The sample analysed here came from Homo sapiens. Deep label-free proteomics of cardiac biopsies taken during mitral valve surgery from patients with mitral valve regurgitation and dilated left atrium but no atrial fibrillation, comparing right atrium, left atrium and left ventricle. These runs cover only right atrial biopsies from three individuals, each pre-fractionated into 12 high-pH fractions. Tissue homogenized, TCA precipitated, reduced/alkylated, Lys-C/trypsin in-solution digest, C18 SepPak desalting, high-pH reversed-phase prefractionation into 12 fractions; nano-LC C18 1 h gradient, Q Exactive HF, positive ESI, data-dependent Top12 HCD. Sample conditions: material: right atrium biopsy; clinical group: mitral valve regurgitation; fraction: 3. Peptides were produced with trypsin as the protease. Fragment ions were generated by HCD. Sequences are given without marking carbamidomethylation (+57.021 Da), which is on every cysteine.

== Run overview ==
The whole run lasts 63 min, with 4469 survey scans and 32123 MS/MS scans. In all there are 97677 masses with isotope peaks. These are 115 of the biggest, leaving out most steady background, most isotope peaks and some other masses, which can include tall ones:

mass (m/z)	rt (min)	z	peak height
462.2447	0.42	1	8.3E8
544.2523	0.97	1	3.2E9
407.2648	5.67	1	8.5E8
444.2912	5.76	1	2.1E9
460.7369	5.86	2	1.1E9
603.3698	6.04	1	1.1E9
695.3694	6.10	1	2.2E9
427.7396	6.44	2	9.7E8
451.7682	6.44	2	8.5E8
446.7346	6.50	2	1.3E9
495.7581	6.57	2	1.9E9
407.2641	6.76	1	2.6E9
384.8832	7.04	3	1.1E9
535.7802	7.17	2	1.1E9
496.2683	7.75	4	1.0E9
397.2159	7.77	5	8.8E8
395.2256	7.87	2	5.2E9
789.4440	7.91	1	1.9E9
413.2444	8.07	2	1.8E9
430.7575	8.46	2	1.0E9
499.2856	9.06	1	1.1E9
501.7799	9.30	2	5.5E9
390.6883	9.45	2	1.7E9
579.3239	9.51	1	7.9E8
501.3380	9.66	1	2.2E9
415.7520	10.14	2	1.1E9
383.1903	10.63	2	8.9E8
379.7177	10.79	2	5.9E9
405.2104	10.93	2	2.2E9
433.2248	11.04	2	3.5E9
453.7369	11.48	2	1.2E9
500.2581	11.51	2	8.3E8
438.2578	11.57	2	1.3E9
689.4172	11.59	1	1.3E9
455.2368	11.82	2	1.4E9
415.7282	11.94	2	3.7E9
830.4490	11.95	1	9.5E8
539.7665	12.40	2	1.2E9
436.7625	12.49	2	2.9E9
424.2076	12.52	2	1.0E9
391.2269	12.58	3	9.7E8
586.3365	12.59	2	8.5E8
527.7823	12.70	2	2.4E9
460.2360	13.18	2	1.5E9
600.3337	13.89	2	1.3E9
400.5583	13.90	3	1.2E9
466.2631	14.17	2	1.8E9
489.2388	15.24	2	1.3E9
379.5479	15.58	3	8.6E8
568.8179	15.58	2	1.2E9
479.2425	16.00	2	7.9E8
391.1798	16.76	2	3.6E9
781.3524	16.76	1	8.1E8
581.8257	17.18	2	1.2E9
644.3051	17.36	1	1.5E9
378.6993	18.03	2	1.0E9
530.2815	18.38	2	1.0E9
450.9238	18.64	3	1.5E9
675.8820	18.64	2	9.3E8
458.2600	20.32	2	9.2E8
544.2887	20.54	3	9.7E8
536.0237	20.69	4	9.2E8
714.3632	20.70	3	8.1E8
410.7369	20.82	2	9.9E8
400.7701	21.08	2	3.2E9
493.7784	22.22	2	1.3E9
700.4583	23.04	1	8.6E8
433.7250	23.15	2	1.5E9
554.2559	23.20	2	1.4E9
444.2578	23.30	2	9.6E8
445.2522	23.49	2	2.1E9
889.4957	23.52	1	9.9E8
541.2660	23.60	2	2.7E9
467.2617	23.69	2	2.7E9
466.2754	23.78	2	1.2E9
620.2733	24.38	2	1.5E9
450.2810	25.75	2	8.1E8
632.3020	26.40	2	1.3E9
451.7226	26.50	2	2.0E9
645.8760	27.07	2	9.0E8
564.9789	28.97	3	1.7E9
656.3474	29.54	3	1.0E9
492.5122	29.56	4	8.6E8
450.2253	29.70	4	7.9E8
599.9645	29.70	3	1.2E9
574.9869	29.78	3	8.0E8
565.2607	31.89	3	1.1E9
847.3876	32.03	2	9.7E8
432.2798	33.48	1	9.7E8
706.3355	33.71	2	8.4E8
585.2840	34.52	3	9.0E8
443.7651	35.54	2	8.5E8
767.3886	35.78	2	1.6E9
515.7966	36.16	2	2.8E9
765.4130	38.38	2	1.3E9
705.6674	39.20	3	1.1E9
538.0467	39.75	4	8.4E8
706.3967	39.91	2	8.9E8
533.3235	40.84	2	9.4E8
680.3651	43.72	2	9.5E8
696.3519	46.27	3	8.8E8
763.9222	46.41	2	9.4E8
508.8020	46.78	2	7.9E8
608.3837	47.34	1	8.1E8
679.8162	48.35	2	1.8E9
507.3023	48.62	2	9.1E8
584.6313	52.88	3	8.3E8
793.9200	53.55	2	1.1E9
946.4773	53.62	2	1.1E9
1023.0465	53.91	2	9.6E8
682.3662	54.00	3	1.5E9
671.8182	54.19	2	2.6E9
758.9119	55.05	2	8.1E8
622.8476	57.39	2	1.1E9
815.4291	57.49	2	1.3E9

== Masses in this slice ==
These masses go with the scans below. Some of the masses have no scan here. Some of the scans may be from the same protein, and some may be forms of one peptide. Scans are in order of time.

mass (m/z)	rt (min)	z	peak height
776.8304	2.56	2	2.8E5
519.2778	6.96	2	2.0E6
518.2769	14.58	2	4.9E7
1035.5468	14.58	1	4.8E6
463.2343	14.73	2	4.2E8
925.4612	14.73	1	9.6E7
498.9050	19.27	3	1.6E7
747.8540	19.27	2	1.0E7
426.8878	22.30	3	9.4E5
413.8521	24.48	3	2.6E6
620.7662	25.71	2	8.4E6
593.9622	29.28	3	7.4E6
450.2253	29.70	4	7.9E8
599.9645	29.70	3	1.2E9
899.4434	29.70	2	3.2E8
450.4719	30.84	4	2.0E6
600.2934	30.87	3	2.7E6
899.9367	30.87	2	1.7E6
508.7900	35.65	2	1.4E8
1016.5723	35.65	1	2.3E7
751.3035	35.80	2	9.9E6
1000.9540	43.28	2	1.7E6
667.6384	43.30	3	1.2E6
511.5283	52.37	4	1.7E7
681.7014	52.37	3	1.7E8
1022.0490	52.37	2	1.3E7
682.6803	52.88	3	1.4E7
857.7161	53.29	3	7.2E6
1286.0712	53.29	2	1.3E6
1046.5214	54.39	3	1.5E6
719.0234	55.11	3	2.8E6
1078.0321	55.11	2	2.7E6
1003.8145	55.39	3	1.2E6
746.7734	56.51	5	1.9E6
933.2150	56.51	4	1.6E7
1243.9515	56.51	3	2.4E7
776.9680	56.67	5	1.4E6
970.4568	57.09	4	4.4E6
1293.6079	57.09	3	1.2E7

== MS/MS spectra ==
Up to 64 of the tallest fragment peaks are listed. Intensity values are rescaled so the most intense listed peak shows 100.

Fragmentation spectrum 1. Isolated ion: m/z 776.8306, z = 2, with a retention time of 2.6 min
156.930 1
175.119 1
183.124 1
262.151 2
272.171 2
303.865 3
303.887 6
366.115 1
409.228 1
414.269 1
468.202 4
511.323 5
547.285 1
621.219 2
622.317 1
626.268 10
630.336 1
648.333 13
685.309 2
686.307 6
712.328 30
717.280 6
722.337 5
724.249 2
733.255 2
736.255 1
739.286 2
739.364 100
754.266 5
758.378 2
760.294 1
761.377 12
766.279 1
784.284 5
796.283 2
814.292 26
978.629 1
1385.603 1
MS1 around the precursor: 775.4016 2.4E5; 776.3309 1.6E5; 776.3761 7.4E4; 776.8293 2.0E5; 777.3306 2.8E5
Proposed peptide: no confident match

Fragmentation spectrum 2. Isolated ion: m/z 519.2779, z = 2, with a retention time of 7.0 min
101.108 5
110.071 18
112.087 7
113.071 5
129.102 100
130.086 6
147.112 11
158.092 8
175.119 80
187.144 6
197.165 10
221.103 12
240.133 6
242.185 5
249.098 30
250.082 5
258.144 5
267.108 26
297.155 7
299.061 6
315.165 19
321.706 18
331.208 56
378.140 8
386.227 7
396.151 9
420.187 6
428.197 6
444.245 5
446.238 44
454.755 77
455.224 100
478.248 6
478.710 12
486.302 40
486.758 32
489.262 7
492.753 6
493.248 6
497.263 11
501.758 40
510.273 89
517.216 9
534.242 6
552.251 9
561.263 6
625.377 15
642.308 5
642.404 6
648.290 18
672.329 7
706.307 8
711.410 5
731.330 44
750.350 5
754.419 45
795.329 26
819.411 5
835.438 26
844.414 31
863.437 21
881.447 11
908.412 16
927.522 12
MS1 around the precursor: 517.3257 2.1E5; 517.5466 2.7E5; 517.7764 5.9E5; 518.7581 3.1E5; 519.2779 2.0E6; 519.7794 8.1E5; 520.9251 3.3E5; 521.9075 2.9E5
Proposed peptide: EHQ(+0.98)RPTLR
Estimated confidence: very strong
Source protein: Calsequestrin-2 (CASQ2, O14958)
Annotated peaks:
510.273,precursor-H2O²⁺
175.119,y1
454.755,y7²⁺
754.419,y6-NH3
446.238,y7-NH3²⁺
486.302,y4
249.098,b2-H2O
835.438,a7
267.108,b2
863.437,b7
110.071,immonium H
321.706,y5²⁺
625.377,y5-NH3
552.251,b4
396.151,b3
378.140,b3-H2O
158.092,y1-NH3
112.087,immonium R-NH3
386.227,y6²⁺
534.242,b4-H2O
642.404,y5
750.350,b6

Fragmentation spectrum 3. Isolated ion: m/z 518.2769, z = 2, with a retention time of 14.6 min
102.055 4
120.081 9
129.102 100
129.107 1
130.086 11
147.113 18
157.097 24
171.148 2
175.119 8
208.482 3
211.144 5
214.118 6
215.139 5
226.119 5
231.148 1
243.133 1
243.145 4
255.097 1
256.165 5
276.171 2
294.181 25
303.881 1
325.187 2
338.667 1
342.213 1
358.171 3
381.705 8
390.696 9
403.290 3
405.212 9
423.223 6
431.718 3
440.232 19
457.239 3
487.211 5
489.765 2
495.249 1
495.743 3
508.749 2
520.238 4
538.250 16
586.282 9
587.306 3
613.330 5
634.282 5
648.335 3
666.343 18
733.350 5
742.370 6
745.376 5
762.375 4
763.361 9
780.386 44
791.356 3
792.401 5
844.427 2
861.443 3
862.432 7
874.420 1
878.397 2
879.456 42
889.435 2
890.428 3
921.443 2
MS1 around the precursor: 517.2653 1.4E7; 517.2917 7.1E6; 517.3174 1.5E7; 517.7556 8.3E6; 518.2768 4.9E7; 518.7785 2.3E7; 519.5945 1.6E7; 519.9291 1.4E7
Proposed peptide: GVVNKDEFK
Estimated confidence: very strong
Source protein: Myosin regulatory light chain 2, atrial isoform (MYL7, Q01449)
Annotated peaks:
129.102,a2
780.386,y6
879.456,y7
294.181,y2
157.097,b2
440.232,y7²⁺
147.113,y1
666.343,y5
538.250,y4
130.086,y1-NH3
763.361,y6-NH3
390.696,y6²⁺
120.081,immonium F
405.212,y3-H2O
862.432,y7-NH3
214.118,internal VN
742.370,b7
423.223,y3
613.330,b6
256.165,b3
487.211,internal NKDE
102.055,immonium E
762.375,y6-H2O
243.145,internal NK
520.238,y4-H2O
457.239,internal VNKD
861.443,y7-H2O
648.335,y5-H2O
358.171,internal NKD
431.718,y7-NH3²⁺
489.765,y8²⁺
276.171,y2-H2O
889.435,b8
342.213,internal VNK

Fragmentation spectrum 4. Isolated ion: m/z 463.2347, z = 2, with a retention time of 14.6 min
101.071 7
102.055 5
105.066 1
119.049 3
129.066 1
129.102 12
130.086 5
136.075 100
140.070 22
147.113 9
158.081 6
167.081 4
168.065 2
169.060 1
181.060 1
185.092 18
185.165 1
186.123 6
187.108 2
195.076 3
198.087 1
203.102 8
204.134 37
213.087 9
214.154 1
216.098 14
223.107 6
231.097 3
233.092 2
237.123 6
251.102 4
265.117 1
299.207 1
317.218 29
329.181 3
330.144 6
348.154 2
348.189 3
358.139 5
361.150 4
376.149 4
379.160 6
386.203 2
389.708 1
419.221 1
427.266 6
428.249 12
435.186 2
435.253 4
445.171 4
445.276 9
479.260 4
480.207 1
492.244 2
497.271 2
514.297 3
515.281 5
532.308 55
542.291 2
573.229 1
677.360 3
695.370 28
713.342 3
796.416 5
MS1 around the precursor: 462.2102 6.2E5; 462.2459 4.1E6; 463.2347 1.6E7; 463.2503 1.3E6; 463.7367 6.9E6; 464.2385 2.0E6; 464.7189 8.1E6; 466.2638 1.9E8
Proposed peptide: ETYSQLGK
Estimated confidence: very strong
Source protein: Myosin regulatory light chain 2, atrial isoform (MYL7, Q01449)
Annotated peaks:
136.075,immonium Y
532.308,y5
204.134,y2
317.218,y3
695.370,y6
216.098,internal SQ
129.102,y1-H2O
428.249,y4-NH3
213.087,b2-H2O
445.276,y4
147.113,y1
203.102,a2
101.071,immonium Q
186.123,y2-H2O
223.107,internal YS-CO
379.160,internal YSQ
427.266,y4-H2O
237.123,internal TY-CO
102.055,a1
130.086,y1-NH3
515.281,y5-NH3
796.416,y7
251.102,internal YS
361.150,internal YSQ-H2O
376.149,b3-H2O
329.181,internal SQL
348.189,y6²⁺
231.097,b2
514.297,y5-H2O
677.360,y6-H2O
233.092,internal YS-H2O
187.108,y2-NH3
492.244,internal YSQL
386.203,internal SQLG
265.117,internal TY
198.087,internal SQ-H2O
480.207,internal TYSQ
299.207,y3-H2O
389.708,y7-H2O²⁺

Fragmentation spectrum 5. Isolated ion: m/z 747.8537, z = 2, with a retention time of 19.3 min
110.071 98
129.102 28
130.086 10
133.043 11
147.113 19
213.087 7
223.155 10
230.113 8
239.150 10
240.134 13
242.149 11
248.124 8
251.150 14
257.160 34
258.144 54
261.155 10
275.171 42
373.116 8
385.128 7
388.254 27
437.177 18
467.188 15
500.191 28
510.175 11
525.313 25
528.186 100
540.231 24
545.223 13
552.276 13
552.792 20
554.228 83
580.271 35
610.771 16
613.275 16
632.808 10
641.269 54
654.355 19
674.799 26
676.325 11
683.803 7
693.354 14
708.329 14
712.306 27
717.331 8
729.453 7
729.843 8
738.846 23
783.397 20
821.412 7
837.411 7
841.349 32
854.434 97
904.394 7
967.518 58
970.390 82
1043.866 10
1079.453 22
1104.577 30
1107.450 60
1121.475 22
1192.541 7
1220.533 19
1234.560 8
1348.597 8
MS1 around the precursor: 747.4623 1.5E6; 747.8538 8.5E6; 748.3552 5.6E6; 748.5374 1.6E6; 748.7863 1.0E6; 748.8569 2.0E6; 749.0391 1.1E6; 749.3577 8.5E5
Proposed peptide: (+42.01)-TSCHIAEEHIQK
Estimated confidence: very strong
Source protein: Aspartoacylase (ASPA, P45381)
Annotated peaks:
528.186,b4
110.071,immonium H
854.434,y7
554.228,b9²⁺
970.390,b8
1107.450,b9
967.518,y8
258.144,y2-NH3
641.269,b5
275.171,y2
257.160,y2-H2O
841.349,b7
1104.577,y9
500.191,a4
129.102,y1-H2O
712.306,b6
388.254,y3
674.799,b11²⁺
525.313,y4
738.846,precursor-H2O²⁺
1079.453,a9
552.792,y9²⁺
783.397,y6
654.355,y5
1220.533,b10
147.113,y1
610.771,b10²⁺
613.275,a5
467.188,internal AEEH
251.150,internal HI
545.223,b9-H2O²⁺
133.043,immonium C(cam)
242.149,internal IQ
676.325,y11²⁺
510.175,b4-H2O
632.808,y10²⁺
223.155,internal HI-CO
130.086,y1-NH3
1348.597,b11
373.116,b3-H2O
385.128,internal SCH
213.087,b2-H2O
1192.541,a10
837.411,y7-NH3

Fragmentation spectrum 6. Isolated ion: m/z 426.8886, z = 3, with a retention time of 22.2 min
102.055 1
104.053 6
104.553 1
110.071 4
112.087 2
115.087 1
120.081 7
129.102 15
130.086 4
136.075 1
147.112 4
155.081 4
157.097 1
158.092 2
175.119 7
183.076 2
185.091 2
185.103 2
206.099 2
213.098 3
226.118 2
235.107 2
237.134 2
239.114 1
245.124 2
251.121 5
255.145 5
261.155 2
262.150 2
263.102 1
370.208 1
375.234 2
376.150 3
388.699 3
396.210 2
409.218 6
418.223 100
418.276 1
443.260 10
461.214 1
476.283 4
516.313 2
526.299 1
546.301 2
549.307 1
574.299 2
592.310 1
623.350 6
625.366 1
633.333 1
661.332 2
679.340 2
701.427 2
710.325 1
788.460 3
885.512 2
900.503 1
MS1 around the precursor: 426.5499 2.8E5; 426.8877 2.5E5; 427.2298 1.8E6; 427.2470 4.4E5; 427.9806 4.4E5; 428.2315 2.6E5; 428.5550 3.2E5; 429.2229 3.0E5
Proposed peptide: MFDPSGKGVVNK
Estimated confidence: very strong
Source protein: Myosin regulatory light chain 2, atrial isoform (MYL7, Q01449)
Annotated peaks:
129.102,y1-H2O
443.260,y9²⁺
120.081,immonium F
104.053,immonium M
251.121,a2
147.112,y1
130.086,y1-NH3
788.460,y8
885.512,y9
701.427,y7
261.155,y2
516.313,y5

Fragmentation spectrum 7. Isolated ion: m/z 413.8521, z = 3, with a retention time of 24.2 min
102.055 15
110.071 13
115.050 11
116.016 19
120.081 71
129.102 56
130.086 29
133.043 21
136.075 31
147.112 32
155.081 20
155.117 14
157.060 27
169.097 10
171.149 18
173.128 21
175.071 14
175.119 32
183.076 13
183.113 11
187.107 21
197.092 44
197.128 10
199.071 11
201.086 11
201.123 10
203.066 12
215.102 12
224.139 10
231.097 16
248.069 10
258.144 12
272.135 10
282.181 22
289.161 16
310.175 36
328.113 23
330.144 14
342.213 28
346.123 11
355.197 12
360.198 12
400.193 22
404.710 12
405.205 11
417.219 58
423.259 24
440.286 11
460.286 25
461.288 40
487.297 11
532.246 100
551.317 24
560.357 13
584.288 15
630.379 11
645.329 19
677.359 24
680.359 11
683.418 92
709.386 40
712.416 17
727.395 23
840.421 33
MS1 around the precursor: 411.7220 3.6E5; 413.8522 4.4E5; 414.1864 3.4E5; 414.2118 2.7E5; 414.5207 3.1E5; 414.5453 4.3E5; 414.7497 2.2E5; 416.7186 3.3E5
Proposed peptide: EAFSCIDQNR
Estimated confidence: very strong
Source protein: Myosin regulatory light chain 2, atrial isoform (MYL7, Q01449)
Annotated peaks:
532.246,y4
120.081,immonium F
417.219,y3
175.119,y1
400.193,y3-NH3
133.043,immonium C(cam)
645.329,y5
289.161,y2
102.055,a1
330.144,b3-H2O
183.076,b2-H2O
201.086,b2
272.135,y2-NH3

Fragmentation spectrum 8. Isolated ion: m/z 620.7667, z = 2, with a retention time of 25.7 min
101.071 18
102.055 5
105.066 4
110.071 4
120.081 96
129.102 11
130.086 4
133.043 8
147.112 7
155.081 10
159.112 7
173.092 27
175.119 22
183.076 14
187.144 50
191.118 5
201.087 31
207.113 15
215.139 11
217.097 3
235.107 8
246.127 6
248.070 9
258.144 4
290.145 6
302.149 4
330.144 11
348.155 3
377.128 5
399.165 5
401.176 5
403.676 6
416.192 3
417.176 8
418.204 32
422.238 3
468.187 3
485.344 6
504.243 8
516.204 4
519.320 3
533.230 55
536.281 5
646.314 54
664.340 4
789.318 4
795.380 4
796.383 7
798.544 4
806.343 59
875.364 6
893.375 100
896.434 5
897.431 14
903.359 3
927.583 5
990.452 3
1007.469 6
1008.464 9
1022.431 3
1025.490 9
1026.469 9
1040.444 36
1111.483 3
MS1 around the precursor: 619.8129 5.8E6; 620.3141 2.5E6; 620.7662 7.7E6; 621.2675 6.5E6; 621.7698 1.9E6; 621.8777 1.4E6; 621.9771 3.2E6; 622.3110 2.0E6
Relative to scan 7, the neutral mass is about 0.98 Da heavier. Shared peaks include scan 7's b2 and y1. Shifted by that mass: scan 7's y2 to 290.145, y3 to 418.204, y4 to 533.230, y5 to 646.314.
Proposed peptide: EAFSCIDQN(+0.98)R
Estimated confidence: very strong
Source protein: Myosin regulatory light chain 2, atrial isoform (MYL7, Q01449)
Annotated peaks:
893.375,y7
120.081,immonium F
806.343,y6
533.230,y4
646.314,y5
1040.444,y8
418.204,y3
201.087,b2
173.092,a2
175.119,y1
101.071,immonium Q
207.113,internal FS-CO
183.076,b2-H2O
330.144,b3-H2O
248.070,internal SC
235.107,internal FS
133.043,immonium C(cam)
417.176,b4-H2O
875.364,y7-H2O
290.145,y2
403.676,y6²⁺
102.055,a1
401.176,y3-NH3
516.204,y4-NH3
789.318,y6-NH3
348.155,b3
1111.483,y9
217.097,internal FS-H2O
1022.431,y8-H2O

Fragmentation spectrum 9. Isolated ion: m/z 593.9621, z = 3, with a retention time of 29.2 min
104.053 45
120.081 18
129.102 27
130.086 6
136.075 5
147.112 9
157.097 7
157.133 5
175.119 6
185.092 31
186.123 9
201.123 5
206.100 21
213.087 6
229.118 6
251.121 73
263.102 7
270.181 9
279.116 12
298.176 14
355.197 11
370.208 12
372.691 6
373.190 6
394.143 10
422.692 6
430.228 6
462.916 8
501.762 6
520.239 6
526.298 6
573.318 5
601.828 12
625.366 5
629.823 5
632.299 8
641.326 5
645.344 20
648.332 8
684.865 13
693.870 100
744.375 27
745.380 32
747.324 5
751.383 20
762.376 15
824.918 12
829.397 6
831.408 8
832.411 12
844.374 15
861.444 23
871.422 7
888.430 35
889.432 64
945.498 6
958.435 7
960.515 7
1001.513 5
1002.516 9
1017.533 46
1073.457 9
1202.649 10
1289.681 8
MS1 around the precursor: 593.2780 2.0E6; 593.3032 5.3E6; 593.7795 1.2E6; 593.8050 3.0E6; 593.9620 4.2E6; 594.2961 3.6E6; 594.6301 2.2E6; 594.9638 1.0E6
Against scan 6, this peptide measures about 501.22 Da heavier. Recurring here: scan 6's y1. Shifted by that mass, divided by the ion's charge: that scan's y2 to 762.376 (y6 here), y5 to 1017.533 (y9 here), y7 to 1202.649 (y11 here), y8 to 1289.681 (y12 here), y9²⁺ to 693.870 (y13²⁺ here).
Proposed peptide: MFDPSGKGVVNKD(-18.01)EFK
Estimated confidence: moderate
Next best: MFDPSGKGVVNKDE(-18.01)FK (very weak)
Source protein: Myosin regulatory light chain 2, atrial isoform (MYL7, Q01449)
Annotated peaks under the best match:
693.870,y13²⁺
251.121,a2
1017.533,y9
104.053,immonium M
185.092,internal PS
129.102,y1-H2O
861.444,y7
645.344,y12²⁺
751.383,y14²⁺
120.081,immonium F
762.376,y6
684.865,y13-H2O²⁺
824.918,y15²⁺
370.208,internal PSGK
601.828,y11²⁺
279.116,b2
394.143,b3
1202.649,y11
147.112,y1
186.123,internal GK
462.916,y13³⁺
648.332,y5
1289.681,y12
263.102,internal FD
960.515,y8
157.097,internal GV
130.086,y1-NH3
526.298,internal PSGKGV
520.239,y4
213.087,internal DP
573.318,y10²⁺

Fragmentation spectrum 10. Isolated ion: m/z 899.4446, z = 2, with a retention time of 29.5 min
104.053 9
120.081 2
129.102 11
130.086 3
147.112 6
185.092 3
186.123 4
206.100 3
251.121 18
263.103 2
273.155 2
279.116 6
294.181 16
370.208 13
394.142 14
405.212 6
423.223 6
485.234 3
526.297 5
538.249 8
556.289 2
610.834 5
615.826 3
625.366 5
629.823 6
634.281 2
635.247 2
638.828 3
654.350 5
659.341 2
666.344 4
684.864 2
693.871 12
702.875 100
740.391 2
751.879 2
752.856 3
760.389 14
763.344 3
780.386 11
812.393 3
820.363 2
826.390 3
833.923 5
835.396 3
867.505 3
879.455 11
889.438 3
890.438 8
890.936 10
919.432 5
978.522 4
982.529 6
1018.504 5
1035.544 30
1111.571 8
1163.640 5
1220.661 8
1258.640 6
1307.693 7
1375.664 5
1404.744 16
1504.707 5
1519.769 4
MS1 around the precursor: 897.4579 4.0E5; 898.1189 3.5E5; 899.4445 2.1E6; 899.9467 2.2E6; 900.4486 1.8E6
Compared with scan 6, this peptide measures about 519.23 Da heavier. The peaks in common include scan 6's y1. Shifted by that mass: that scan's y2 to 780.386 (y6 here), y5 to 1035.544 (y9 here), y7 to 1220.661 (y11 here), y8 to 1307.693 (y12 here), y9 to 1404.744 (y13 here).
Proposed peptide: MFDPSGKGVVNKDEFK
Estimated confidence: very strong
Source protein: Myosin regulatory light chain 2, atrial isoform (MYL7, Q01449)
Annotated peaks:
702.875,y13²⁺
1035.544,y9
251.121,a2
294.181,y2
1404.744,y13
394.142,b3
760.389,y14²⁺
370.208,internal PSGK
693.871,y13-H2O²⁺
879.455,y7
780.386,y6
129.102,y1-H2O
890.936,precursor-NH3²⁺
104.053,immonium M
890.438,precursor-H2O²⁺
1220.661,y11
538.249,y4
1307.693,y12
423.223,y3
279.116,b2
405.212,y3-H2O
147.112,y1
1018.504,b10
654.350,y12²⁺
833.923,y15²⁺
1163.640,y10
1504.707,b14
610.834,y11²⁺
919.432,b9
526.297,internal PSGKGV
1375.664,b13
978.522,y8
666.344,y5
1519.769,y14
186.123,internal GK
185.092,internal PS
826.390,b15²⁺
752.856,b14²⁺
763.344,b7
130.086,y1-NH3
635.247,b6
120.081,immonium F
820.363,b8
273.155,internal SGK
751.879,y14-NH3²⁺
263.103,internal FD

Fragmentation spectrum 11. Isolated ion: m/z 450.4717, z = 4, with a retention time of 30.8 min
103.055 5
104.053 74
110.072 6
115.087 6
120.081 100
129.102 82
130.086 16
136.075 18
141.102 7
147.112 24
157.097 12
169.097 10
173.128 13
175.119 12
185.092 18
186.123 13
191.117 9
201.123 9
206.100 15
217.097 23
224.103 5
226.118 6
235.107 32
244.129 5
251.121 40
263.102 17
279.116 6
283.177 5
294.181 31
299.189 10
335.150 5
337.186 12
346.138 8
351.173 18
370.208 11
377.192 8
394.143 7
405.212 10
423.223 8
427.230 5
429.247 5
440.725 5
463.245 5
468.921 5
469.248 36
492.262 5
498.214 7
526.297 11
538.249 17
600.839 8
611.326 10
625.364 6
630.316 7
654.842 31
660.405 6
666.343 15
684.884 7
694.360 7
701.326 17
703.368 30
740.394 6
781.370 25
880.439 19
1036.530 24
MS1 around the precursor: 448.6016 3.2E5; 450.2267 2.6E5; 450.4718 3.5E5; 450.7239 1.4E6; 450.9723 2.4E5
Compared with scan 10, the neutral mass is about 0.98 Da heavier. Shared peaks include scan 10's b2, b3, y1, y2, y3, y4 and y5. Moved by the same mass, divided by the ion's charge: that scan's y6 to 781.370, y7 to 880.439, y9 to 1036.530, y11²⁺ to 611.326, y12²⁺ to 654.842.
Proposed peptide: MFDPSGKGVVN(+0.98)KDEFK
Estimated confidence: very strong
Source protein: Myosin regulatory light chain 2, atrial isoform (MYL7, Q01449)
Annotated peaks:
120.081,immonium F
129.102,y1-H2O
104.053,immonium M
251.121,a2
469.248,y13³⁺
235.107,internal FD-CO
294.181,y2
654.842,y12²⁺
703.368,y13²⁺
781.370,y6
147.112,y1
1036.530,y9
880.439,y7
185.092,internal PS
263.102,internal FD
538.249,y4
130.086,y1-NH3
666.343,y5
186.123,internal GK
157.097,internal GV
370.208,internal PSGK
526.297,internal PSGKGV
611.326,y11²⁺
405.212,y3-H2O
423.223,y3
694.360,y13-H2O²⁺
394.143,b3
279.116,b2
440.725,y7²⁺
244.129,internal N(+0.98)K
427.230,internal PSGKG

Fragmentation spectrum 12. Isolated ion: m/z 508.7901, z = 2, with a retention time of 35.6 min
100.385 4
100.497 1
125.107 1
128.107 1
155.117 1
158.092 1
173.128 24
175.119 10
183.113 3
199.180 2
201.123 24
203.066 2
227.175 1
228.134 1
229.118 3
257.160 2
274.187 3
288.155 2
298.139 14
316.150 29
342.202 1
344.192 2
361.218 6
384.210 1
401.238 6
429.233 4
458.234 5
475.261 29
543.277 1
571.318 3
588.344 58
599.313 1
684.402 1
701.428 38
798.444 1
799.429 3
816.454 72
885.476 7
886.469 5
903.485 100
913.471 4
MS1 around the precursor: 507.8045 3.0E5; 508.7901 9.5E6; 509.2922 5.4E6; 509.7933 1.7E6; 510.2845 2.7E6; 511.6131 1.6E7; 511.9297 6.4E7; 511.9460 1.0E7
Proposed peptide: ISDILNSVR
Estimated confidence: very strong
Source protein: Calcium/calmodulin-dependent protein kinase type II subunit beta (CAMK2B, Q13554)
Annotated peaks:
903.485,y8
816.454,y7
588.344,y5
701.428,y6
475.261,y4
316.150,b3
201.123,b2
173.128,a2
298.139,b3-H2O
175.119,y1
885.476,y8-H2O
361.218,y3
401.238,a4
458.234,y4-NH3
886.469,y8-NH3
429.233,b4
571.318,y5-NH3
183.113,b2-H2O
799.429,y7-NH3
229.118,internal DI
274.187,y2
344.192,y3-NH3
288.155,a3
199.180,internal IL-CO
203.066,internal SD
257.160,y2-NH3
158.092,y1-NH3
228.134,internal LN
227.175,internal IL
798.444,y7-H2O
342.202,internal DIL
684.402,y6-NH3

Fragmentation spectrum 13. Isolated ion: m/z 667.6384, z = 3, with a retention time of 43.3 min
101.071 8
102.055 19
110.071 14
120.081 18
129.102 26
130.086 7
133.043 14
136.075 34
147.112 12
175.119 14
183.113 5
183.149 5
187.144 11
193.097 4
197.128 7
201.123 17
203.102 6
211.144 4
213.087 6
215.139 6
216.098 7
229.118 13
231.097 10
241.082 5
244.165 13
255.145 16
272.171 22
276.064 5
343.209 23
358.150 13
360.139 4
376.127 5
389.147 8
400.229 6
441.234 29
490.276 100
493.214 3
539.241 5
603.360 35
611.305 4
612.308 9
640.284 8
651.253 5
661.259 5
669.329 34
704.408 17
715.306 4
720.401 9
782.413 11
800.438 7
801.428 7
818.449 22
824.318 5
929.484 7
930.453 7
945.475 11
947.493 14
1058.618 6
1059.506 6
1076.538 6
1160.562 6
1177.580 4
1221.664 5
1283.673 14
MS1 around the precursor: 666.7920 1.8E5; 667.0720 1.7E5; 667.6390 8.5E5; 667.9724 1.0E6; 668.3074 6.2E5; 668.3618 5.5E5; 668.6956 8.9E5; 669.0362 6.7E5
Proposed peptide: LDCSQGYTEENTIFAPR
Estimated confidence: very strong
Source protein: Protein PBDC1 (PBDC1, Q9BVG4)
Annotated peaks:
490.276,y4
603.360,y5
136.075,immonium Y
343.209,y3
272.171,y2
818.449,y7
102.055,immonium E
120.081,immonium F
704.408,y6
201.123,a2
255.145,y2-NH3
947.493,y8
133.043,immonium C(cam)
175.119,y1
229.118,b2
187.144,internal TI-CO
231.097,internal TE
101.071,immonium Q
389.147,b3
216.098,internal SQ
800.438,y7-H2O
197.128,internal TI-H2O
929.484,y8-H2O
801.428,y7-NH3
215.139,internal TI
1160.562,y10-NH3
1059.506,y9-NH3
213.087,internal TE-H2O
1076.538,y9
203.102,internal TE-CO
376.127,internal CSQ
276.064,internal DC
661.259,b6
824.318,b7
360.139,internal TEE
1177.580,y10

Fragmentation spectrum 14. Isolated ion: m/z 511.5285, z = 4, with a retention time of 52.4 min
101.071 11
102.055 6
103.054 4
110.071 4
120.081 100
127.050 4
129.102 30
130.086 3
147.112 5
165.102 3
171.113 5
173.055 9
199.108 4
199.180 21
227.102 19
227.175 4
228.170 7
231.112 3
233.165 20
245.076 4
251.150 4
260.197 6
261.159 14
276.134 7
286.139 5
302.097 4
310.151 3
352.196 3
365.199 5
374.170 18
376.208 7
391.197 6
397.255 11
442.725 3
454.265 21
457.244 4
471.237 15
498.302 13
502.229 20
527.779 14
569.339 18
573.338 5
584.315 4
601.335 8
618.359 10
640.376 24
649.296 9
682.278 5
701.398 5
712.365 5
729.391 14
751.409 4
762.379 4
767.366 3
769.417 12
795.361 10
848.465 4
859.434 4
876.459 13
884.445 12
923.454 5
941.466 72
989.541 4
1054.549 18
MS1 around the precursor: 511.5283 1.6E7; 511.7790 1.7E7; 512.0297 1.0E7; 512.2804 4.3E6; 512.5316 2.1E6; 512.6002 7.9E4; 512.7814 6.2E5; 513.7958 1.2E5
Proposed peptide: KVPEFQFLIGDEAATHLK
Estimated confidence: very strong
Source protein: Mannose-6-phosphate isomerase (MPI, P34949)
Annotated peaks:
120.081,immonium F
941.466,y9
129.102,y1-H2O
640.376,y6
454.265,b4
199.180,internal LI-CO
502.229,internal PEFQ
233.165,internal FL-CO
227.102,internal PE
569.339,y5
1054.549,y10
374.170,internal PEF
471.237,y9²⁺
729.391,b6
527.779,y10²⁺
261.159,internal FL
498.302,y4
876.459,b7
769.417,y7
884.445,y8
101.071,immonium Q
397.255,y3
649.296,internal PEFQF
173.055,internal GD
601.335,b5
376.208,y7-H2O²⁺
276.134,internal FQ
228.170,b2
102.055,immonium E
260.197,y2
147.112,y1
573.338,a5
923.454,y9-H2O
286.139,internal IGD
712.365,b6-NH3
701.398,a6
171.113,internal IG
365.199,b6²⁺
251.150,internal HL
302.097,internal GDE
859.434,b7-NH3
227.175,internal LI
199.108,internal PE-CO
584.315,y11²⁺
848.465,a7
751.409,y7-H2O
110.071,immonium H
762.379,internal PEFQFL
989.541,b8
245.076,internal DE
130.086,y1-NH3
352.196,internal THL
310.151,internal ATH
442.725,y8²⁺

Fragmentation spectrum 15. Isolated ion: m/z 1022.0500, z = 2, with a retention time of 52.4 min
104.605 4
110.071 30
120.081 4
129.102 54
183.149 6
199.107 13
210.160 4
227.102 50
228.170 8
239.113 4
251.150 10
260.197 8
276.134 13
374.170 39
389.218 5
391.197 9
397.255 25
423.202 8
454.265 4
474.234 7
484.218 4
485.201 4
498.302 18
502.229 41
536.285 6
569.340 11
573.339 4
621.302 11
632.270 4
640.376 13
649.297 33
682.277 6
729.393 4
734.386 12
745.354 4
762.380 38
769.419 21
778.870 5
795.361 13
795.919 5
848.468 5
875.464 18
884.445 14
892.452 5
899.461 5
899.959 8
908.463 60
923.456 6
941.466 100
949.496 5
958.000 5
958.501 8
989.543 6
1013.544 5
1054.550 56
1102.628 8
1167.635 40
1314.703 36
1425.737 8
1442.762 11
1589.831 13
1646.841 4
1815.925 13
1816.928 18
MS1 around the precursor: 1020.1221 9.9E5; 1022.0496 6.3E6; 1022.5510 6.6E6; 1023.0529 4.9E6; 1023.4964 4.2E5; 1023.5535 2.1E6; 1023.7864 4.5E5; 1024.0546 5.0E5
Same neutral mass as scan 14, in a different charge state and at about the same time. The peaks in common include that scan's y3, y4, y5, y6, y7, y8, y9 and y10.
Proposed peptide: KVPEFQFLIGDEAATHLK
Estimated confidence: very strong
Source protein: Mannose-6-phosphate isomerase (MPI, P34949)
Annotated peaks:
941.466,y9
908.463,y16²⁺
1054.550,y10
129.102,y1-H2O
227.102,internal PE
502.229,internal PEFQ
1167.635,y11
374.170,internal PEF
762.380,internal PEFQFL
1314.703,y12
649.297,internal PEFQF
110.071,immonium H
397.255,y3
769.419,y7
498.302,y4
1816.928,y16+i
884.445,y8
1815.925,y16
276.134,internal FQ
199.107,internal PE-CO
1589.831,y14
640.376,y6
1442.762,y13
569.340,y5
251.150,internal HL
260.197,y2
1425.737,y13-NH3
958.501,y17²⁺+i
899.959,y16-NH3²⁺
423.202,internal FQF
228.170,b2
1102.628,b9
989.543,b8
923.456,y9-H2O
536.285,internal FQFL
389.218,internal QFL
892.452,b16²⁺
958.000,y17²⁺
899.461,y16-H2O²⁺
454.265,b4
1646.841,b15
120.081,immonium F
210.160,b2-H2O
729.393,b6
239.113,internal TH

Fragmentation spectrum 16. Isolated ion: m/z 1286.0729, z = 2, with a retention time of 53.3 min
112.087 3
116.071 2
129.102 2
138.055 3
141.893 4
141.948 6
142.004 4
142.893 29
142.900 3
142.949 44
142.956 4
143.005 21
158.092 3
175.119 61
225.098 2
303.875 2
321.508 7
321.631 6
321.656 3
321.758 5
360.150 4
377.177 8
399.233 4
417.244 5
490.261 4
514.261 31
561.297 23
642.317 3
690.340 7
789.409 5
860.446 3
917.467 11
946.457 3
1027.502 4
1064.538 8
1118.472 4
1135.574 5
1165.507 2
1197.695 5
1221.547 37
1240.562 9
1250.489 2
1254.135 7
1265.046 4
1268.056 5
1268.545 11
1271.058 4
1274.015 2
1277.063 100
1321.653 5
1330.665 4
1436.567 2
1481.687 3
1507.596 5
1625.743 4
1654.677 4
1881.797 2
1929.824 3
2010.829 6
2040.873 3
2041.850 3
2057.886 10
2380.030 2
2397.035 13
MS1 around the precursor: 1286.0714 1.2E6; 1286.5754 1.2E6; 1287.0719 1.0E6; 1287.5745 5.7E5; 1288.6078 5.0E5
Proposed peptide: EIRDQGSCGSCWAFGAVEAISDR
Estimated confidence: very strong
Source protein: Cathepsin B (CTSB, P07858)
Annotated peaks:
1277.063,precursor-H2O²⁺
175.119,y1
1221.547,y22²⁺
514.261,b4
561.297,y5
2397.035,b22
917.467,y9
2057.886,y19
1064.538,y10
377.177,y3
690.340,y6
2010.829,b18
1135.574,y11
1321.653,y12
789.409,y7
1507.596,b13
360.150,y3-NH3
399.233,b3
1654.677,b14
1625.743,y15
490.261,y4
860.446,y8
158.092,y1-NH3
1929.824,y18
1481.687,y13
112.087,immonium R-NH3
642.317,b5
1250.489,b11
1881.797,b17
1436.567,b12

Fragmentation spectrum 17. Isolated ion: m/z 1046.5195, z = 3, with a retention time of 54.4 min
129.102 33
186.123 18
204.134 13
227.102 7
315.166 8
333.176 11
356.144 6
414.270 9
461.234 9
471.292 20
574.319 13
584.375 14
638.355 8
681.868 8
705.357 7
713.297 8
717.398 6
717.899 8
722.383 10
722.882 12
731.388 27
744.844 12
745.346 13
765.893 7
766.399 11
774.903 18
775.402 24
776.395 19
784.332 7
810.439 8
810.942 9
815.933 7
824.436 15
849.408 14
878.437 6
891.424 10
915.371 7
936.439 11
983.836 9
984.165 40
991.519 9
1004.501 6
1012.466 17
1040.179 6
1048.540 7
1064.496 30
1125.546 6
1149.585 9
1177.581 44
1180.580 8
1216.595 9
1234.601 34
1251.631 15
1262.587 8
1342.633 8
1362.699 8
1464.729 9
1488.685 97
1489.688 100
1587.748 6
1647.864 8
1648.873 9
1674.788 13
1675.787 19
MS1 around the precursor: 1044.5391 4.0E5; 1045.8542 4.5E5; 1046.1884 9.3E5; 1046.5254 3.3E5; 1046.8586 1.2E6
Proposed peptide: ADLRETYSQLGKVSVPEEELDAMLQEGK picked at isotope +2
Estimated confidence: very strong
Source protein: Myosin regulatory light chain 2, atrial isoform (MYL7, Q01449)
Annotated peaks:
1489.688,y13+i
1488.685,y13
1177.581,b10
984.165,y26³⁺+i
1234.601,b11
129.102,y1-H2O
1064.496,b9
731.388,b13²⁺
775.402,b14²⁺+i
776.395,y7
1675.787,y15+i
774.903,b14²⁺
186.123,y2-H2O
824.436,b15²⁺
849.408,b7
204.134,y2
574.319,y5
745.346,y13²⁺+i
1674.788,y15
744.844,y13²⁺
722.882,b13-H2O²⁺+i
333.176,y3
936.439,b8
766.399,b14-H2O²⁺+i
891.424,y8
722.383,b13-H2O²⁺
1648.873,b15+i
1216.595,b11-H2O
1149.585,a10
414.270,internal KVSV
461.234,y4
983.836,y26³⁺
1180.580,b21²⁺
1362.699,b12
1262.587,y11
1647.864,b15
713.297,internal PEEELD
315.166,y3-H2O
227.102,internal PE
705.357,y6
765.893,b14-H2O²⁺
1587.748,y14
1004.501,y9
356.144,internal PEE
1040.179,precursor-NH3³⁺

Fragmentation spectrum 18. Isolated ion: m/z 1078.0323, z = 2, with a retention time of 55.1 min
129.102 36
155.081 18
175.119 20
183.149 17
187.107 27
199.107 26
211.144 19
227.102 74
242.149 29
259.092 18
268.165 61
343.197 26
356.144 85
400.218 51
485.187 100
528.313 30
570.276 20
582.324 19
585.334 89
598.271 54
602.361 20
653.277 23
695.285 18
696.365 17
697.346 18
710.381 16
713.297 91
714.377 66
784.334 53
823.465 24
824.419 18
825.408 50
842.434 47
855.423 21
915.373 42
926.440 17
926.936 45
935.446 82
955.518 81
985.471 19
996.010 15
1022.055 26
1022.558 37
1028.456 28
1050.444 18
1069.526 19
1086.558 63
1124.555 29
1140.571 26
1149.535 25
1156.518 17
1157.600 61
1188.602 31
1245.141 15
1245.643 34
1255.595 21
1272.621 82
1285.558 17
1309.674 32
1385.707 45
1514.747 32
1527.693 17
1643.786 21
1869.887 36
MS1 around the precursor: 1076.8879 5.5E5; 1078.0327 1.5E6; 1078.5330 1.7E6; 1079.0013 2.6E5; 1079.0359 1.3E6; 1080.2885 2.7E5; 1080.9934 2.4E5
Proposed peptide: VSVPEEELDAMLQEGKGPIN
Estimated confidence: very strong
Source protein: Myosin regulatory light chain 2, atrial isoform (MYL7, Q01449)
Annotated peaks:
485.187,internal PEEE
713.297,internal PEEELD
585.334,y6
356.144,internal PEE
935.446,y17²⁺
1272.621,y12
955.518,y9
227.102,internal PE
714.377,y7
1086.558,y10
268.165,b3-H2O
1157.600,y11
598.271,internal PEEEL
400.218,y4
825.408,y8-NH3
842.434,y8
1385.707,y13
926.936,y17-NH3²⁺
1869.887,y17
1514.747,y14
528.313,y5
242.149,internal LQ
187.107,b2
343.197,y3
1140.571,y11-NH3
199.107,internal PE-CO
1255.595,y12-NH3
1643.786,y15
211.144,internal PI
824.419,y8-H2O
259.092,internal EE
155.081,internal GP
697.346,y7-NH3
696.365,y7-H2O
926.440,y17-H2O²⁺
183.149,internal PI-CO

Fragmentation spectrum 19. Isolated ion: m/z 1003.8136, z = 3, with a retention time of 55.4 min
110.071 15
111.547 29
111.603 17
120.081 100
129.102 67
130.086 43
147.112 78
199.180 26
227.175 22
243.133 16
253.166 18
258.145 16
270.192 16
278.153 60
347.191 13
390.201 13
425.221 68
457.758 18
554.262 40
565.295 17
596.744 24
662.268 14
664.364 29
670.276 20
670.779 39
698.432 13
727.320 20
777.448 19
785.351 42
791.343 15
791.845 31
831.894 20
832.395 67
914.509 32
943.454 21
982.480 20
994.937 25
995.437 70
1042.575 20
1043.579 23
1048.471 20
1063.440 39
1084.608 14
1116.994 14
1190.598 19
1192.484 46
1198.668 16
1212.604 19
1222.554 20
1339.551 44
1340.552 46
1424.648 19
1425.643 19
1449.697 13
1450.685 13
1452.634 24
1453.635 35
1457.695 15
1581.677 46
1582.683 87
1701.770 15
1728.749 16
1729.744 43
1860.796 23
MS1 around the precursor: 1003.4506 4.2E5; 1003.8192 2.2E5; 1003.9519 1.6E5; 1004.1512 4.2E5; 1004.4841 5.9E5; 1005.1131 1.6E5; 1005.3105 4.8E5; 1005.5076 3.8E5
Proposed peptide: LRPEEM(+15.99)FETW(+3.99)EDDLNGIHIVAFAEK
Estimated confidence: very weak
Source protein: Calsequestrin-2 (CASQ2, O14958), if the peptide is right
Annotated peaks:
120.081,immonium F
147.112,y1
129.102,y1-H2O
130.086,y1-NH3
914.509,y8
664.364,y6
1048.471,b8
982.480,precursor-CH4SO³⁺
777.448,y7
457.758,y8²⁺
253.166,b2-NH3
565.295,y5
258.145,y2-H2O
1198.668,y11
270.192,b2
110.071,immonium H
1116.994,b18²⁺
1084.608,y10
347.191,y3

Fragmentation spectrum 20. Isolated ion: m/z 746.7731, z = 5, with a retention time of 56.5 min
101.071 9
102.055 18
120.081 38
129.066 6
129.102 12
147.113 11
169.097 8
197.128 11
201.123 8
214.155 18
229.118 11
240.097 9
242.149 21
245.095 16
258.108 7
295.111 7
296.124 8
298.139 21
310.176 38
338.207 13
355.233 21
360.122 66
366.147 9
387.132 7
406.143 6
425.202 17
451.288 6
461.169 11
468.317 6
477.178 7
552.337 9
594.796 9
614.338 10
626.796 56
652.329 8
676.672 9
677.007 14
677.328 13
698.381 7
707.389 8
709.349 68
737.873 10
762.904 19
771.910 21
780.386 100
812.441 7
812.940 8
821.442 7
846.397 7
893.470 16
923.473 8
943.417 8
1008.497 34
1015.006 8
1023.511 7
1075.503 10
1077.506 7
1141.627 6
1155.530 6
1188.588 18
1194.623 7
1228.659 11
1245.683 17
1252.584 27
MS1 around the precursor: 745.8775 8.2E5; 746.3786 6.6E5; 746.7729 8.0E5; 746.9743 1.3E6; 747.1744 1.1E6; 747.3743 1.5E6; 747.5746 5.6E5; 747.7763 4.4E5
Proposed peptide: QLLLTQADKFSPAEVEQM(+15.99)FALTPM(+15.99)DLAGNIDYK
Estimated confidence: very strong
Source protein: Myosin regulatory light chain 2, atrial isoform (MYL7, Q01449)
Annotated peaks:
780.386,y7
709.349,y6
360.122,internal PM(+15.99)D
626.796,y11²⁺
310.176,y2
120.081,immonium F
1008.497,y9
1252.584,y11
355.233,b3
298.139,internal PAE
771.910,b14²⁺
242.149,b2
762.904,b14-H2O²⁺
214.155,a2
1188.588,y11-CH4SO
102.055,immonium E
425.202,y3
1245.683,b11
893.470,y8
245.095,internal PM(+15.99)
338.207,b3-NH3
129.102,y1-H2O
1228.659,b11-NH3
461.169,internal TPM(+15.99)D
147.113,y1
229.118,internal EV
614.338,b11-H2O²⁺
366.147,internal M(+15.99)FA
101.071,a1
240.097,internal EQ-H2O
594.796,y11-CH4SO²⁺
552.337,b5-NH3
201.123,internal EV-CO
812.940,b15-H2O²⁺+i
652.329,y5
1015.006,b18-NH3²⁺
169.097,internal PA
707.389,b13²⁺
812.441,b15-H2O²⁺
295.111,internal M(+15.99)F
821.442,b15²⁺
258.108,internal EQ
698.381,b13-H2O²⁺
1023.511,b18²⁺
451.288,b4-NH3
468.317,b4
1141.627,b10-NH3
129.066,internal AG
1155.530,y10

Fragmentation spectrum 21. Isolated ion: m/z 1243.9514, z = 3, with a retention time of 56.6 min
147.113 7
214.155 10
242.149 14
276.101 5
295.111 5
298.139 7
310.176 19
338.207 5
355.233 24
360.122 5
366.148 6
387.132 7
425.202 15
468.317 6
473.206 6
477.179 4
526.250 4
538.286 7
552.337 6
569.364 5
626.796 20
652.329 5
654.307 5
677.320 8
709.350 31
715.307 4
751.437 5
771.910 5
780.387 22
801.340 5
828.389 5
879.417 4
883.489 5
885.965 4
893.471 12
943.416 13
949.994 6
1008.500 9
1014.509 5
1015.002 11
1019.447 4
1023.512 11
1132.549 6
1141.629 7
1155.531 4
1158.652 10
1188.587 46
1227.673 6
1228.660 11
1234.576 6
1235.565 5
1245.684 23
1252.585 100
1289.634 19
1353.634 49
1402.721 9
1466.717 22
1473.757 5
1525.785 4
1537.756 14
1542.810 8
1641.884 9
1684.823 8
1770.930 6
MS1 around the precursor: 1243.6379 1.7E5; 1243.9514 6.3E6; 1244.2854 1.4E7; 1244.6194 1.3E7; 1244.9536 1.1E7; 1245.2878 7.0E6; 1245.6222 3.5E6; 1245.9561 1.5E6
Same neutral mass as scan 20, at another charge and at about the same time. The peaks in common include scan 20's y5, y6, y7, y8, y9, y10, y11 and y11²⁺.
Proposed peptide: QLLLTQADKFSPAEVEQM(+15.99)FALTPM(+15.99)DLAGNIDYK
Estimated confidence: very strong
Source protein: Myosin regulatory light chain 2, atrial isoform (MYL7, Q01449)
Annotated peaks:
1252.585,y11
1353.634,y12
1188.587,y11-CH4SO
709.350,y6
355.233,b3
1245.684,b11
780.387,y7
1466.717,y13
626.796,y11²⁺
1289.634,y12-CH4SO
310.176,y2
425.202,y3
242.149,b2
1537.756,y14
893.471,y8
1228.660,b11-NH3
1023.512,b18²⁺
1015.002,b18-NH3²⁺
214.155,a2
1158.652,b10
1402.721,y13-CH4SO
1008.500,y9
1641.884,b15
1684.823,y15
1542.810,b14
677.320,y12²⁺
147.113,y1
538.286,y4
298.139,internal PAE
1141.629,b10-NH3
1770.930,b16
468.317,b4
1234.576,y11-H2O
949.994,b17²⁺
366.148,internal M(+15.99)FA
473.206,internal PM(+15.99)DL
552.337,b5-NH3
1227.673,b11-H2O
1473.757,y14-CH4SO
652.329,y5
1014.509,b18-H2O²⁺
883.489,b8
654.307,internal PAEVEQ
295.111,internal M(+15.99)F
1235.565,y11-NH3
360.122,internal PM(+15.99)D
338.207,b3-NH3
771.910,b14²⁺
751.437,b7-NH3
276.101,internal QM(+15.99)
569.364,b5
526.250,internal PAEVE
1155.531,y10
1525.785,b14-NH3
885.965,b16²⁺

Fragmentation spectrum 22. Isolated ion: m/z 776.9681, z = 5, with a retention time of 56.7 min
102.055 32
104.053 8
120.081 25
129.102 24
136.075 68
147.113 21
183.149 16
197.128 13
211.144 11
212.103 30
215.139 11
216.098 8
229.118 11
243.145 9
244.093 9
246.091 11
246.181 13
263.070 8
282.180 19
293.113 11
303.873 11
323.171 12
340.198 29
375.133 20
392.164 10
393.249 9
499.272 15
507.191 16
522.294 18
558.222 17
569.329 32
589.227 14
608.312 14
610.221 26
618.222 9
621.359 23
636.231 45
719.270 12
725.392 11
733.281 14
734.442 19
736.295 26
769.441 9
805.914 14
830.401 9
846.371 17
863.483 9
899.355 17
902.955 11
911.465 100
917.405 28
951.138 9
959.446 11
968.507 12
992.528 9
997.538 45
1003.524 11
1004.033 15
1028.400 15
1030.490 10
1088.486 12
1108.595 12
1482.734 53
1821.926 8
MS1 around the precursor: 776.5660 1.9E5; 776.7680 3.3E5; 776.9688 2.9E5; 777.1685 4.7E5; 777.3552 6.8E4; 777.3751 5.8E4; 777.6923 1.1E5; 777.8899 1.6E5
Proposed peptide: MNEVDFYEPFM(+15.99)DEPIAIPNKPYTEEELVEFVK picked at isotope +2
Estimated confidence: strong
Next best: MNEVDFYEP(+15.99)FMDEPIAIPNKPYTEEELVEFVK picked at isotope +2 (very weak)
Source protein: Calsequestrin-2 (CASQ2, O14958)
Annotated peaks under the best match:
911.465,y15²⁺
136.075,immonium Y
1482.734,y12
636.231,internal PFM(+15.99)DE
102.055,immonium E
212.103,internal PN
340.198,internal PNK
736.295,b6
120.081,immonium F
129.102,y1-H2O
621.359,y5
147.113,y1
375.133,b3
282.180,internal PIA
734.442,y6
522.294,y4
899.355,b7
183.149,internal PI-CO
507.191,internal PFM(+15.99)D
1004.033,y17²⁺+i
1028.400,b8
733.281,internal PFM(+15.99)DEP
805.914,y13²⁺
589.227,b5
246.181,y2
197.128,y3²⁺
1108.595,y19²⁺
719.270,b6-NH3
1003.524,y17²⁺
246.091,b2
211.144,internal PI
229.118,internal EV
293.113,internal YE
902.955,y15-NH3²⁺
392.164,internal PFM(+15.99)
244.093,internal NE
992.528,y8
393.249,y3
951.138,y24³⁺
863.483,y7
243.145,internal NK
104.053,immonium M
216.098,internal NE-CO
1821.926,y15
263.070,internal M(+15.99)D

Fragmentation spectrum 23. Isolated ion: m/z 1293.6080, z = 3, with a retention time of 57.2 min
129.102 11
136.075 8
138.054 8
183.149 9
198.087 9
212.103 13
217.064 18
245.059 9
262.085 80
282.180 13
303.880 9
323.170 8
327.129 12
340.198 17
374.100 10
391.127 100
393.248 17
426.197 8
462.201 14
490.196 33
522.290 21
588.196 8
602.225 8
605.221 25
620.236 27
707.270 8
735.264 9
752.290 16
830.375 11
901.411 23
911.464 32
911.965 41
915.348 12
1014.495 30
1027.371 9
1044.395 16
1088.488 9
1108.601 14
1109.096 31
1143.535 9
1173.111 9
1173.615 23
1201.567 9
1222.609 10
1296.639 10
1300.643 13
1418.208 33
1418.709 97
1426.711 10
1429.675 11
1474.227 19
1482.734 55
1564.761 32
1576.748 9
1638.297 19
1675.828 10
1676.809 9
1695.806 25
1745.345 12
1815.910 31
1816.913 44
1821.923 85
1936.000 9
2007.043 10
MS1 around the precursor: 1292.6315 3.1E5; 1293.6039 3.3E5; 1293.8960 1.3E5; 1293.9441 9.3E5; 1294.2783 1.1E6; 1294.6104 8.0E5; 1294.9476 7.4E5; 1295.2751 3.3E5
Proposed peptide: M(+15.99)NEVDFYEPFMDEPIAIPNKPYTEEELVEFVK
Estimated confidence: strong
Source protein: Calsequestrin-2 (CASQ2, O14958)
Annotated peaks:
391.127,b3
1418.709,y24²⁺+i
1821.923,y15
262.085,b2
1482.734,y12
911.965,y15²⁺+i
1418.208,y24²⁺
490.196,b4
911.464,y15²⁺
1109.096,y19²⁺+i
620.236,internal PFMDE
605.221,b5
1173.615,y20²⁺+i
522.290,y4
1474.227,y25-NH3²⁺
340.198,internal PNK
393.248,y3
752.290,b6
1044.395,b8
1108.601,y19²⁺
462.201,a4
282.180,internal PIA
212.103,internal PN
915.348,b7
327.129,b3-CH4SO
129.102,y1-H2O
374.100,b3-NH3
1222.609,y10
245.059,b2-NH3
1027.371,b8-NH3
735.264,b6-NH3
1173.111,y20²⁺
198.087,b2-CH4SO
588.196,b5-NH3
136.075,immonium Y
426.197,b4-CH4SO

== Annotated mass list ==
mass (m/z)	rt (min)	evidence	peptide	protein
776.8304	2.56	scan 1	unlabelled	-
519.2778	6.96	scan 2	EHQ(+0.98)RPTLR	CASQ2
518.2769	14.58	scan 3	GVVNKDEFK	MYL7
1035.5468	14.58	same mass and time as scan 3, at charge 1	GVVNKDEFK	MYL7
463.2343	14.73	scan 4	ETYSQLGK	MYL7
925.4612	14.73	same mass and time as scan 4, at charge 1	ETYSQLGK	MYL7
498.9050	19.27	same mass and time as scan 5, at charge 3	(+42.01)-TSCHIAEEHIQK	ASPA
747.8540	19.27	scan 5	(+42.01)-TSCHIAEEHIQK	ASPA
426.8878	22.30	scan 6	MFDPSGKGVVNK	MYL7
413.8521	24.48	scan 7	EAFSCIDQNR	MYL7
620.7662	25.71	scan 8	EAFSCIDQN(+0.98)R	MYL7
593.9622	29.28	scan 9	MFDPSGKGVVNKD(-18.01)EFK (site uncertain)	MYL7
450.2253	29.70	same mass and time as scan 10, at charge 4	MFDPSGKGVVNKDEFK	MYL7
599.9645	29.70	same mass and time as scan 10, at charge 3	MFDPSGKGVVNKDEFK	MYL7
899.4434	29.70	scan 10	MFDPSGKGVVNKDEFK	MYL7
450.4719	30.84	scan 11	MFDPSGKGVVN(+0.98)KDEFK	MYL7
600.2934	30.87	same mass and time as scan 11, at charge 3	MFDPSGKGVVN(+0.98)KDEFK	MYL7
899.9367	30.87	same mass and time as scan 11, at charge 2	MFDPSGKGVVN(+0.98)KDEFK	MYL7
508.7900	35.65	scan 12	ISDILNSVR	CAMK2B
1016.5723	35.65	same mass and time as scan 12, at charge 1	ISDILNSVR	CAMK2B
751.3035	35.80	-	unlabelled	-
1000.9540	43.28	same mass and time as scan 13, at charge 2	LDCSQGYTEENTIFAPR	PBDC1
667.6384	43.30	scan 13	LDCSQGYTEENTIFAPR	PBDC1
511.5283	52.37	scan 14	KVPEFQFLIGDEAATHLK	MPI
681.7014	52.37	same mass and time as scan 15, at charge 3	KVPEFQFLIGDEAATHLK	MPI
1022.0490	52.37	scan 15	KVPEFQFLIGDEAATHLK	MPI
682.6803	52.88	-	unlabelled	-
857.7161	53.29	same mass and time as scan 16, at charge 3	EIRDQGSCGSCWAFGAVEAISDR	CTSB
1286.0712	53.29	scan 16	EIRDQGSCGSCWAFGAVEAISDR	CTSB
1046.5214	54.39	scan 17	ADLRETYSQLGKVSVPEEELDAMLQEGK picked at isotope +2	MYL7
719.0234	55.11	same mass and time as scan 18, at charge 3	VSVPEEELDAMLQEGKGPIN	MYL7
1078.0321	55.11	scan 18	VSVPEEELDAMLQEGKGPIN	MYL7
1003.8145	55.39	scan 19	LRPEEM(+15.99)FETW(+3.99)EDDLNGIHIVAFAEK (only a guess)	CASQ2, if the peptide is right
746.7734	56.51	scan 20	QLLLTQADKFSPAEVEQM(+15.99)FALTPM(+15.99)DLAGNIDYK	MYL7
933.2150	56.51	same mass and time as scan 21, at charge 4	QLLLTQADKFSPAEVEQM(+15.99)FALTPM(+15.99)DLAGNIDYK	MYL7
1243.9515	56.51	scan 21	QLLLTQADKFSPAEVEQM(+15.99)FALTPM(+15.99)DLAGNIDYK	MYL7
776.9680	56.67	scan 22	MNEVDFYEPFM(+15.99)DEPIAIPNKPYTEEELVEFVK picked at isotope +2 (site uncertain)	CASQ2
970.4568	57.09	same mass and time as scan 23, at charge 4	M(+15.99)NEVDFYEPFMDEPIAIPNKPYTEEELVEFVK	CASQ2
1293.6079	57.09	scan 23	M(+15.99)NEVDFYEPFMDEPIAIPNKPYTEEELVEFVK	CASQ2

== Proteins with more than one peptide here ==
- Scans 2, 22 and 23: 2 peptides of Calsequestrin-2 (CASQ2, O14958). These scans cover residues 211-250 of its 399 residues. Scan 19 may belong here too.
- Scans 3, 4, 6, 7, 8, 9, 10, 11, 17, 18, 20 and 21: 8 peptides of Myosin regulatory light chain 2, atrial isoform (MYL7, Q01449). These scans cover residues 39-48, 55-86 and 113-161 of its 175 residues.